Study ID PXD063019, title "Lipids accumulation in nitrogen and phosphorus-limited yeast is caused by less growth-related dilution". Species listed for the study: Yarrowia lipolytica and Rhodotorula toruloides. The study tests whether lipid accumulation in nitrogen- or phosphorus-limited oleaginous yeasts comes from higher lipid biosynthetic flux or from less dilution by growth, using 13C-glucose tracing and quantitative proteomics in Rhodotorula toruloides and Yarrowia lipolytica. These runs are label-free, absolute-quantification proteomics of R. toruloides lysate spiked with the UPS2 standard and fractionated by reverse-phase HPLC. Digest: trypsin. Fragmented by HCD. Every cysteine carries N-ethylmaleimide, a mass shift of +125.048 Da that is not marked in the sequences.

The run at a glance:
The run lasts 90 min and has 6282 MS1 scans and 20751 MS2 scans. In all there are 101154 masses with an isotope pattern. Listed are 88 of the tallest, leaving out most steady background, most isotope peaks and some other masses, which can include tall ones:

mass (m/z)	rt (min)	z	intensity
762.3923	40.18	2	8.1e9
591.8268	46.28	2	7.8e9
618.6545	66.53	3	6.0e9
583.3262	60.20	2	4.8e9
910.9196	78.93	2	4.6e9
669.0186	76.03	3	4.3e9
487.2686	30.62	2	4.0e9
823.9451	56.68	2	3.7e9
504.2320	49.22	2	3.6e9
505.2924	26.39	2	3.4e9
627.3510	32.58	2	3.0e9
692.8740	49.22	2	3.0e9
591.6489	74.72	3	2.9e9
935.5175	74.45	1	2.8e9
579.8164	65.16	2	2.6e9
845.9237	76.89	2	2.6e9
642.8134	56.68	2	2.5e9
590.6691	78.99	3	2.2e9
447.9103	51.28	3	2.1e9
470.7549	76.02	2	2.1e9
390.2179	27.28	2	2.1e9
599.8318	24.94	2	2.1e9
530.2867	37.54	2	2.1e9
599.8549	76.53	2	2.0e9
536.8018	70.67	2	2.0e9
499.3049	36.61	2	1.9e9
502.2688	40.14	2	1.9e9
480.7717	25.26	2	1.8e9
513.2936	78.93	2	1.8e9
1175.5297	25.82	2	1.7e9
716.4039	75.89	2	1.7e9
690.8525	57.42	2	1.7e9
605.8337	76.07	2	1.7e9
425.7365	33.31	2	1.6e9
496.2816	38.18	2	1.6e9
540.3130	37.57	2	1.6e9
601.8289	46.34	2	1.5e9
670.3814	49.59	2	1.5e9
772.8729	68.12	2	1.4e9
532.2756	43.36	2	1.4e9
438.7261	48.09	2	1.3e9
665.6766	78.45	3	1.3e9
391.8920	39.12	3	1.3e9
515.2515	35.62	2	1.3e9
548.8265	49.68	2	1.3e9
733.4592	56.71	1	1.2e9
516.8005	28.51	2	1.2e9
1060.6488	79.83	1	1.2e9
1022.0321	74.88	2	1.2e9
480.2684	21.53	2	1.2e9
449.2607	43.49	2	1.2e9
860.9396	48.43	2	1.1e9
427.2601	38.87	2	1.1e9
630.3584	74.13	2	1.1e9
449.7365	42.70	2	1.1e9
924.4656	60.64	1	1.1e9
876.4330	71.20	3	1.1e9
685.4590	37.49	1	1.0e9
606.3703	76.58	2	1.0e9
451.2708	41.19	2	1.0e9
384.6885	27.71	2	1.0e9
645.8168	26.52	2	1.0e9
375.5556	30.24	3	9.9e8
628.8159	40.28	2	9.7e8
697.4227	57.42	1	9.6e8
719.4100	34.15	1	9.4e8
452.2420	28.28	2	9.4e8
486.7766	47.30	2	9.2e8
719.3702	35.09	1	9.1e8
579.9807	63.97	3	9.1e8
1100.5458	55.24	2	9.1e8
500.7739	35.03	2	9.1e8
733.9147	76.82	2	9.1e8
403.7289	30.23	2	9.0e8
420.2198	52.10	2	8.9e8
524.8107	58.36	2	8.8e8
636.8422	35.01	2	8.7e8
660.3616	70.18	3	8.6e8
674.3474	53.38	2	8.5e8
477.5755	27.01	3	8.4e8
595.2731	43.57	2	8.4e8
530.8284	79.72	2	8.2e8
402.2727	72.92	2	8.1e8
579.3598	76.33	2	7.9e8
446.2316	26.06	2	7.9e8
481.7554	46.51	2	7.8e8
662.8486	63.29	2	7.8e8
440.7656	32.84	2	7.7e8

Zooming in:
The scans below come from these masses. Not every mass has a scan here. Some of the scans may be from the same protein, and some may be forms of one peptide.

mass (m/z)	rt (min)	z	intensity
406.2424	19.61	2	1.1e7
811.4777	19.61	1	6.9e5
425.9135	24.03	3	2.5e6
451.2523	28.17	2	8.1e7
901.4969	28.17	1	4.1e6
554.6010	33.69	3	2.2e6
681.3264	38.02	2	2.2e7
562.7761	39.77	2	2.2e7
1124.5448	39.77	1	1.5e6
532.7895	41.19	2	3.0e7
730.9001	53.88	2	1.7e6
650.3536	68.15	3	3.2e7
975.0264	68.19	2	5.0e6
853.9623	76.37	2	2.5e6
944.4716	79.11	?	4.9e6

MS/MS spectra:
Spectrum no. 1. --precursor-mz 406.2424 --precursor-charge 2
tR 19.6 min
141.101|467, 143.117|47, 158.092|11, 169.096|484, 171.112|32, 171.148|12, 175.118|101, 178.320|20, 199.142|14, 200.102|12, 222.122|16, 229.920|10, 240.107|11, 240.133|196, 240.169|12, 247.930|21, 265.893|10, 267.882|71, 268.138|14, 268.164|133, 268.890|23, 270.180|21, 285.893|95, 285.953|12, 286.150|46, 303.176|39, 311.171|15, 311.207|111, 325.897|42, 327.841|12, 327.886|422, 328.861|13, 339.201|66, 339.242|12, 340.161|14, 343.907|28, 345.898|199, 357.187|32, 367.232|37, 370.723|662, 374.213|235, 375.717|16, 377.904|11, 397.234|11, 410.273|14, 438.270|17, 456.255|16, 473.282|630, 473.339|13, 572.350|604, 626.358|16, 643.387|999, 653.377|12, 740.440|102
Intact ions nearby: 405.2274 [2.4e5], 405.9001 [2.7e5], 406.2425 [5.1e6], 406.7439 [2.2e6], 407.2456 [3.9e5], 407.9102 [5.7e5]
Peak identities:
643.387,y6
370.723,y7^2
473.282,y4
572.350,y5
169.096,b2
141.101,a2
374.213,y3
240.133,b3
268.164,int(PAV)
311.207,a4
740.440,y7
175.118,y1
339.201,b4
143.117,int(AV-CO)
286.150,y2-NH3
303.176,y2
367.232,int(PAVV)
171.112,int(AV)
357.187,y3-NH3
270.180,int(AVV)
438.270,b5
222.122,b3-H2O
456.255,y4-NH3
626.358,y6-NH3
410.273,a5
199.142,int(VV)
171.148,int(VV-CO)
200.102,int(AQ)
158.092,y1-NH3
397.234,precursor-H2O^2
Interpretation: APAVVAQR
Confidence: 99%
Source protein: FGENESH: predicted gene_6.66 protein (FGENESH: predicted gene_6.66, A0A0K3CEE3)

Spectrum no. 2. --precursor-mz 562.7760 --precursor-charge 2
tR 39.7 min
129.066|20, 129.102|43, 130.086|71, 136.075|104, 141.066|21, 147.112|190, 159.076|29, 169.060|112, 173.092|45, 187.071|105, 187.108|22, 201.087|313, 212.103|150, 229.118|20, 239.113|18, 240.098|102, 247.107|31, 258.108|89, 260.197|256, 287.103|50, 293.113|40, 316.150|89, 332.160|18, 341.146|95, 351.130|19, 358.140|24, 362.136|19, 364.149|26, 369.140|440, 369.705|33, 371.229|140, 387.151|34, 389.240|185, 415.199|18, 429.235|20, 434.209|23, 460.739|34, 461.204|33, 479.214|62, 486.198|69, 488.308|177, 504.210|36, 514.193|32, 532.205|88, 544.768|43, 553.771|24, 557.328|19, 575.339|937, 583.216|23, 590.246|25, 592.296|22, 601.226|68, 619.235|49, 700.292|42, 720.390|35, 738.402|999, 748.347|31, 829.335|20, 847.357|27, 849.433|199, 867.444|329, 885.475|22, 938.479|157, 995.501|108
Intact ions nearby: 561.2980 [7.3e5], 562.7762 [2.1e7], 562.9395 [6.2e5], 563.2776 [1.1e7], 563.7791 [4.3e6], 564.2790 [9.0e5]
Peak identities:
738.402,y6
575.339,y5
369.140,b4-H2O
867.444,y7
201.087,int(AE)
260.197,y2
849.433,y7-H2O
147.112,y1
389.240,y3
488.308,y4
938.479,y8
371.229,y3-H2O
169.060,b2-H2O
995.501,y9
187.071,b2
136.075,imm(Y)
240.098,b3-H2O
258.108,b3
316.150,int(SVE)
532.205,b5-H2O
130.086,y1-NH3
479.214,int(EYSV)
619.235,b6-H2O
173.092,int(AE-CO)
129.102,y1-H2O
293.113,int(EY)
720.390,y6-H2O
460.739,y8-H2O^2
387.151,b4
369.705,y6^2
159.076,a2
364.149,int(AEY)
553.771,precursor-H2O^2
187.108,int(SV)
429.235,int(SVEI)
129.066,int(GA)
229.118,int(VE)
557.328,y5-H2O
Interpretation: EGAEYSVEIK
Confidence: 99%
Source protein: Rho GDP-dissociation inhibitor (AAT19DRAFT_15022, A0A061ARP6)

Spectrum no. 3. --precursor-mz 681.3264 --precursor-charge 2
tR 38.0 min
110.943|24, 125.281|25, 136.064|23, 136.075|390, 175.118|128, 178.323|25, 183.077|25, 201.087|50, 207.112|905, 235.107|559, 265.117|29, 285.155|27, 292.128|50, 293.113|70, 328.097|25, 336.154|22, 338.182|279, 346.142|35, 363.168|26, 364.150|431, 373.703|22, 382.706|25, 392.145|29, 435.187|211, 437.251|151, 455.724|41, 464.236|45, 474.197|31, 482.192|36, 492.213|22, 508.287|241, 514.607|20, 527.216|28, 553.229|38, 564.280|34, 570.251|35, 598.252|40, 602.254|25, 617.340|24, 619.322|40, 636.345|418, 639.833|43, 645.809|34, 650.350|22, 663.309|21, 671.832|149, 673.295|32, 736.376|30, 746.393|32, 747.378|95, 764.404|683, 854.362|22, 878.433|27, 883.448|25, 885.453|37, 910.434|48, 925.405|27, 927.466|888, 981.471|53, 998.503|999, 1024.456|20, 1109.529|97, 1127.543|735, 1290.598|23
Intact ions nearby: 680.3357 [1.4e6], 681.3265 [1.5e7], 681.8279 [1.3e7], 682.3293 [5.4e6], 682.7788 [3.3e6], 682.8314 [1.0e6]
Peak identities:
998.503,y8
207.112,a2
927.466,y7
1127.543,y9
764.404,y6
235.107,b2
364.150,b3
636.345,y5
136.075,imm(Y)
338.182,y2
508.287,y4
435.187,b4
437.251,y3
175.118,y1
1109.529,y9-H2O
747.378,y6-NH3
293.113,int(YE)
981.471,y8-NH3
201.087,int(EA)
292.128,int(YQ)
910.434,y7-NH3
464.236,y7^2
455.724,y7-NH3^2
598.252,b5
619.322,y5-NH3
570.251,a5
346.142,b3-H2O
645.809,y10^2
564.280,y9^2
265.117,int(YE-CO)
527.216,int(YEAY)
925.405,b8
363.168,int(AYQ)
382.706,y6^2
183.077,int(EA-H2O)
1290.598,y10
854.362,b7
336.154,a3
Interpretation: AYEAYQQAVYR
Confidence: 99%
Source protein: FGENESH: predicted gene_6.66 protein (FGENESH: predicted gene_6.66, A0A0K3CEE3)

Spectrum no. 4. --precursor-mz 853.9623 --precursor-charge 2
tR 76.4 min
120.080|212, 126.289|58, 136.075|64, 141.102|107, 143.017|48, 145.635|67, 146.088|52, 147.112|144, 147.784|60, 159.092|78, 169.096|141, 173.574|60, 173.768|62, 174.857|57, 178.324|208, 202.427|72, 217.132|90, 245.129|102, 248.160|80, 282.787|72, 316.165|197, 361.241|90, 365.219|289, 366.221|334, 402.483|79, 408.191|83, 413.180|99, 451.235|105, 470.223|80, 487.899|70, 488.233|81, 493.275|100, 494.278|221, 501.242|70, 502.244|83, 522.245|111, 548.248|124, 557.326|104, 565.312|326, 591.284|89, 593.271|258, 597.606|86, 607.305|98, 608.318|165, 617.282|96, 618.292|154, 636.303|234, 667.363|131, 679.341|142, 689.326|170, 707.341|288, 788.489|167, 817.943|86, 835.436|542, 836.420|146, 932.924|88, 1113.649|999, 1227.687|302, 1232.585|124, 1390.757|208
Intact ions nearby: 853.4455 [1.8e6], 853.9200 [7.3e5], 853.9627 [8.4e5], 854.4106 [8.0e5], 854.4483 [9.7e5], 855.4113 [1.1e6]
Peak identities:
1113.649,y10
1227.687,y11
593.271,b5
120.080,imm(F)
1390.757,y12
316.165,b3
788.489,y7
147.112,y1
169.096,b2
1232.585,b11
141.102,a2
557.326,y10^2
361.241,y3
817.943,y14^2
408.191,int(PFY)
248.160,y2
136.075,imm(Y)
Interpretation: APFYNPEVSVQILTK via the M+1 peak
Confidence: 99%
Source protein: FGENESH: predicted gene_6.66 protein (FGENESH: predicted gene_6.66, A0A0K3CEE3)

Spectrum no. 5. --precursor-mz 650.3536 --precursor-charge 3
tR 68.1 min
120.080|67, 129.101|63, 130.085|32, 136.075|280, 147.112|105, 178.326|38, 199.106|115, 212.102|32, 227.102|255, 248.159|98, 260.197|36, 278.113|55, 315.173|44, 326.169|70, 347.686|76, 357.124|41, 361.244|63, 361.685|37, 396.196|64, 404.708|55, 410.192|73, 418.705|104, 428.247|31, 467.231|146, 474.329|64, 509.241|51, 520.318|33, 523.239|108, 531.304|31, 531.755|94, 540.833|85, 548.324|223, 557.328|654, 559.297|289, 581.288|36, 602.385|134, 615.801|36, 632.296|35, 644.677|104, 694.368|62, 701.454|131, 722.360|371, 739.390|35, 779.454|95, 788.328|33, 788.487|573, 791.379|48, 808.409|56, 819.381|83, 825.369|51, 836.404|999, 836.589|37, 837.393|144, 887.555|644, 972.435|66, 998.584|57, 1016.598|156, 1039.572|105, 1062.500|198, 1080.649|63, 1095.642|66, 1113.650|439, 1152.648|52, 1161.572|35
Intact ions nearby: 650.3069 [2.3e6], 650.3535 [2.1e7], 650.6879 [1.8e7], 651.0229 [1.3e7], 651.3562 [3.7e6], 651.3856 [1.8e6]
Peak identities:
836.404,b7
557.328,y10^2
887.555,y8
788.487,y7
1113.650,y10
722.360,b6
559.297,b5
136.075,imm(Y)
227.102,int(PE)
548.324,y10-H2O^2
1062.500,b9
1016.598,y9
467.231,b8^2
602.385,y5
701.454,y6
199.106,int(PE-CO)
523.239,b9-NH3^2
147.112,y1
644.677,precursor-NH3^3
418.705,b7^2
248.159,y2
531.755,b9^2
819.381,b7-NH3
410.192,b7-NH3^2
326.169,int(PEV)
120.080,imm(F)
1095.642,y10-H2O
474.329,y4
361.244,y3
129.101,y1-H2O
694.368,a6
998.584,y9-H2O
808.409,a7
278.113,int(YN)
361.685,b6^2
581.288,b10^2
615.801,b11-H2O^2
1161.572,b10
212.102,int(NP)
130.085,y1-NH3
428.247,int(SVQI)
531.304,a5
Interpretation: SRAPFYNPEVSVQILTK
Confidence: 99%
Source protein: FGENESH: predicted gene_6.66 protein (FGENESH: predicted gene_6.66, A0A0K3CEE3)

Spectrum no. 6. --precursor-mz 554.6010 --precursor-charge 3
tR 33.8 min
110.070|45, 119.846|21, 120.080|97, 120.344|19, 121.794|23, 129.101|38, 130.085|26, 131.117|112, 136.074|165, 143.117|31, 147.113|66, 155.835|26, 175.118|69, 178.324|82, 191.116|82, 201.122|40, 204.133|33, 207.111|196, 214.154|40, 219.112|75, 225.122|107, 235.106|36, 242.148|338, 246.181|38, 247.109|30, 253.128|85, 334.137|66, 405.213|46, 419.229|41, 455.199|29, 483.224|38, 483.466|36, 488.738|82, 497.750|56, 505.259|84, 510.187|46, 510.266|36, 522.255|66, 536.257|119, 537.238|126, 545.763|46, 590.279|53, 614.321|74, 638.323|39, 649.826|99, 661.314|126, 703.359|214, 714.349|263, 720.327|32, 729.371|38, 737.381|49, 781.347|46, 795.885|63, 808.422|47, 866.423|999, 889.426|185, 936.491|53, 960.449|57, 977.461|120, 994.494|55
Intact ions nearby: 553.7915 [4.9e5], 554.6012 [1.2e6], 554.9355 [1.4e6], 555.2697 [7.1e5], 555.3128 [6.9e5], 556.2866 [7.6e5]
Relative to scan 3, the neutral mass is about 300.14 Da heavier. Recurring here: scan 3's b2. Shifted by that mass, divided by the ion's charge: that scan's y2 to 638.323 (y5 here), y3 to 737.381 (y6 here), y4 to 808.422 (y7 here), y5 to 936.491 (y8 here), y7^2 to 614.321 (y10^2 here).
Peak identities:
714.349,y12^2
207.111,a2
136.074,imm(Y)
649.826,y11^2
614.321,y10^2
147.113,y1
795.885,y13^2
936.491,y8
737.381,y6
808.422,y7
638.323,y5
129.101,y1-H2O
235.106,b2
204.133,y2
130.085,y1-NH3
Interpretation: AYEAYQQAVYRDGK
Confidence: 99%
Source protein: FGENESH: predicted gene_6.66 protein (FGENESH: predicted gene_6.66, A0A0K3CEE3)

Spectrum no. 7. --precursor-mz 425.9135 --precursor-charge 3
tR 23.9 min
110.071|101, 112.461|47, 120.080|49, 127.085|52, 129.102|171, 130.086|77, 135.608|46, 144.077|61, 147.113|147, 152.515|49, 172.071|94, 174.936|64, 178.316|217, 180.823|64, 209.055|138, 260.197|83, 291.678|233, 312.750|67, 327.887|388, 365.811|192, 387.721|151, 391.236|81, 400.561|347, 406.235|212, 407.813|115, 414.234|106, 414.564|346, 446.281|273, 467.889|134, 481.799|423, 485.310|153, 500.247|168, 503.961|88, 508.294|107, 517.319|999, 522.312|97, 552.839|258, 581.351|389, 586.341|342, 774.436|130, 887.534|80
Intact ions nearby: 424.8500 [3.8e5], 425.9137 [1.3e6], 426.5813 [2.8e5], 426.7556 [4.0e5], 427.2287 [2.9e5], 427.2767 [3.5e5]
Peak identities:
517.319,y9^2
481.799,y8^2
581.351,y11^2
446.281,y7^2
552.839,y10^2
129.102,y1-H2O
485.310,y4
147.113,y1
110.071,imm(H)
172.071,b2
260.197,y2
130.086,y1-NH3
144.077,a2
Interpretation: NGAAAHRLPQIK
Confidence: 99%
Source protein: FGENESH: predicted gene_6.66 protein (FGENESH: predicted gene_6.66, A0A0K3CEE3)

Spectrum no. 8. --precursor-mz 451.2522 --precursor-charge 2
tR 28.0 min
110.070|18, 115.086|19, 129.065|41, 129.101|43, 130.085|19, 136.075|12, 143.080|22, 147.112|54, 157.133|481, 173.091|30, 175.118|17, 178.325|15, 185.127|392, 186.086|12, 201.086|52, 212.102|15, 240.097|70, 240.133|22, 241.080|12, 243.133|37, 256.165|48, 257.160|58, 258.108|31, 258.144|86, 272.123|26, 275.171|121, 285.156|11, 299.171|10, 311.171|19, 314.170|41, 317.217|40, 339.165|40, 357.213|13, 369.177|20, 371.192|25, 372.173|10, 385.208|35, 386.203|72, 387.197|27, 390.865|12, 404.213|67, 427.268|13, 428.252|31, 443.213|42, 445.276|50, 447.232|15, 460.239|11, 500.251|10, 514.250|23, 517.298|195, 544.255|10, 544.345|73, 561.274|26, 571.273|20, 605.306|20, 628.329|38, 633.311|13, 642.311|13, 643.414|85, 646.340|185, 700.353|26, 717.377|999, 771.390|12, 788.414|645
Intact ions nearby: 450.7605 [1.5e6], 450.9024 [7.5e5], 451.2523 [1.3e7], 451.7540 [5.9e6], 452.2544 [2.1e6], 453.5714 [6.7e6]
Peak identities:
717.377,y6
788.414,y7
157.133,a2
185.127,b2
517.298,y4
646.340,y5
275.171,y2
258.144,y2-NH3
386.203,y3-H2O
240.097,int(EQ-H2O)
404.213,y3
257.160,y2-H2O
147.112,y1
201.086,int(AE)
256.165,b3
129.101,y1-H2O
443.213,int(AELE)
314.170,int(AEL)
628.329,y5-H2O
243.133,int(EL)
385.208,b4
258.108,int(EQ)
173.091,int(AE-CO)
272.123,int(AAE)
700.353,y6-NH3
371.192,int(LEQ)
143.080,int(AA)
130.085,y1-NH3
115.086,int(AA-CO)
357.213,a4
771.390,y7-NH3
Interpretation: LAAELEQK
Confidence: 99%
Source protein: Nucleic acid-binding protein (FGENESH: predicted gene_8.117, A0A0K3CML8)

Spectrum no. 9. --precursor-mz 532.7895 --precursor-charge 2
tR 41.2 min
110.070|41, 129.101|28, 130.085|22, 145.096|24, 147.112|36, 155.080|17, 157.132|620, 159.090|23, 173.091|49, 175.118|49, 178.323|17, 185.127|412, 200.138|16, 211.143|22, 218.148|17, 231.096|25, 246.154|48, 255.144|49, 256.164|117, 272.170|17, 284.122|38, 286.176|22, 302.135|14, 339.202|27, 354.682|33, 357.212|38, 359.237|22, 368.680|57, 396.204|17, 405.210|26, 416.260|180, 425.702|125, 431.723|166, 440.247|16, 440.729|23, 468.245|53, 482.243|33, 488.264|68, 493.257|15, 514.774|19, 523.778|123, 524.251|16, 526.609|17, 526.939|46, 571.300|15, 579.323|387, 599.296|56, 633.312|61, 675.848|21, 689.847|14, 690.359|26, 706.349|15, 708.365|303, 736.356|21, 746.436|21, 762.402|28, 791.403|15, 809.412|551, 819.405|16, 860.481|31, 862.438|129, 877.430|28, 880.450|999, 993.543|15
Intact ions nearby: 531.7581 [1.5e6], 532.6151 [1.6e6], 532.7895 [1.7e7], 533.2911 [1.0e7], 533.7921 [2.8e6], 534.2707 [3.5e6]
Peak identities:
880.450,y8
157.132,a2
809.412,y7
185.127,b2
431.723,y8-H2O^2
862.438,y8-H2O
523.778,precursor-H2O^2
256.164,b3
488.264,y9-H2O^2
175.118,y1
405.210,y7^2
440.729,y8^2
359.237,y3
396.204,y7-H2O^2
993.543,y9
791.403,y7-H2O
706.349,b7
Interpretation: AIAAYESALR
Confidence: 85%
Source protein: FGENESH: predicted gene_6.66 protein (FGENESH: predicted gene_6.66, A0A0K3CEE3)

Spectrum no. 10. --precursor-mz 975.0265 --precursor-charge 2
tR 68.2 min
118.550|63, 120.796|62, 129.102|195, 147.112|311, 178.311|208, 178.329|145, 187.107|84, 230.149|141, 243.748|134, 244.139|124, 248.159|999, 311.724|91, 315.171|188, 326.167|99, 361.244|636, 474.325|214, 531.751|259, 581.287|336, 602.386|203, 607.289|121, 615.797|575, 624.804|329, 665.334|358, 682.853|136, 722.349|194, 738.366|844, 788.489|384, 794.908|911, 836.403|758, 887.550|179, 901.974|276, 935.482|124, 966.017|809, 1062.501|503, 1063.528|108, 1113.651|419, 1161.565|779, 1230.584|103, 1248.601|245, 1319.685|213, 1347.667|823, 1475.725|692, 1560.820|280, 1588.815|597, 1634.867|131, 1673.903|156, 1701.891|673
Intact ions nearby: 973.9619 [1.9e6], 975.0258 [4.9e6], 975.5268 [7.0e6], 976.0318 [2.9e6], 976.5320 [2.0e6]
Same neutral mass as scan 5, at another charge and at about the same time. Shared peaks include scan 5's y1, y2, y3, y4, y5, y7, y8 and y10.
Peak identities:
248.159,y2
794.908,b14^2
738.366,b13^2
1347.667,b12
966.017,precursor-H2O^2
1161.565,b10
836.403,b7
1475.725,b13
1701.891,b15
361.244,y3
1588.815,b14
615.797,b11-H2O^2
1062.501,b9
1113.651,y10
788.489,y7
665.334,b12-H2O^2
581.287,b10^2
624.804,b11^2
147.112,y1
1560.820,a14
901.974,b16^2
531.751,b9^2
1248.601,b11
474.325,y4
602.386,y5
129.102,y1-H2O
887.550,y8
1673.903,a15
230.149,y2-H2O
1634.867,y14
244.139,b2
1230.584,b11-H2O
187.107,int(VS)
Interpretation: SRAPFYNPEVSVQILTK
Confidence: 99%
Source protein: FGENESH: predicted gene_6.66 protein (FGENESH: predicted gene_6.66, A0A0K3CEE3)

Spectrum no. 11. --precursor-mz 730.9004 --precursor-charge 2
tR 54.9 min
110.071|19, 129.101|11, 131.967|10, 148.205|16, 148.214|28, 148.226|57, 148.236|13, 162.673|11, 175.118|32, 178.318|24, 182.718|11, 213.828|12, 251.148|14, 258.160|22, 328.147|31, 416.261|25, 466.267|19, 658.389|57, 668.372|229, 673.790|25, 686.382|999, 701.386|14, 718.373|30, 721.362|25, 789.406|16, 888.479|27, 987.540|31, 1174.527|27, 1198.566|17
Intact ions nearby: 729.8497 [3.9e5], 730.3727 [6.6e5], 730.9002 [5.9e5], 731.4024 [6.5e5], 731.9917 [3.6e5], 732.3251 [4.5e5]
Peak identities: -
Interpretation: not identified

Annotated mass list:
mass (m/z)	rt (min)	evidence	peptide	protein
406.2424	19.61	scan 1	APAVVAQR	FGENESH: predicted gene_6.66 protein (A0A0K3CEE3)
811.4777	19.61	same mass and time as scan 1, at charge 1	APAVVAQR	FGENESH: predicted gene_6.66 protein (A0A0K3CEE3)
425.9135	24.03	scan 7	NGAAAHRLPQIK	FGENESH: predicted gene_6.66 protein (A0A0K3CEE3)
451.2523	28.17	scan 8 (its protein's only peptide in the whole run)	LAAELEQK	Nucleic acid-binding protein (A0A0K3CML8) (rests on one peptide)
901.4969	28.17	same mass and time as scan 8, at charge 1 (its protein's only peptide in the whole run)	LAAELEQK	Nucleic acid-binding protein (A0A0K3CML8) (rests on one peptide)
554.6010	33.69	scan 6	AYEAYQQAVYRDGK	FGENESH: predicted gene_6.66 protein (A0A0K3CEE3)
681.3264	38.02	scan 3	AYEAYQQAVYR	FGENESH: predicted gene_6.66 protein (A0A0K3CEE3)
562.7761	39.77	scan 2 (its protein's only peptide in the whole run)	EGAEYSVEIK	Rho GDP-dissociation inhibitor (A0A061ARP6) (rests on one peptide)
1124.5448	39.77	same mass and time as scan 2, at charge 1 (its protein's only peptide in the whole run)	EGAEYSVEIK	Rho GDP-dissociation inhibitor (A0A061ARP6) (rests on one peptide)
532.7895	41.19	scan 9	AIAAYESALR	FGENESH: predicted gene_6.66 protein (A0A0K3CEE3)
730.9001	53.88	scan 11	not assigned	-
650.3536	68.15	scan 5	SRAPFYNPEVSVQILTK	FGENESH: predicted gene_6.66 protein (A0A0K3CEE3)
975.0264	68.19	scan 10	SRAPFYNPEVSVQILTK	FGENESH: predicted gene_6.66 protein (A0A0K3CEE3)
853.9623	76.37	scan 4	APFYNPEVSVQILTK via the M+1 peak	FGENESH: predicted gene_6.66 protein (A0A0K3CEE3)
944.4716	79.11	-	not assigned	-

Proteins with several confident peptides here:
- Scans 1, 3, 4, 5, 6, 7, 9 and 10: 7 peptides of FGENESH: predicted gene_6.66 protein (FGENESH: predicted gene_6.66, A0A0K3CEE3). These scans cover residues 89-98, 295-311, 339-352, 559-570 and 578-585 of its 1054 residues.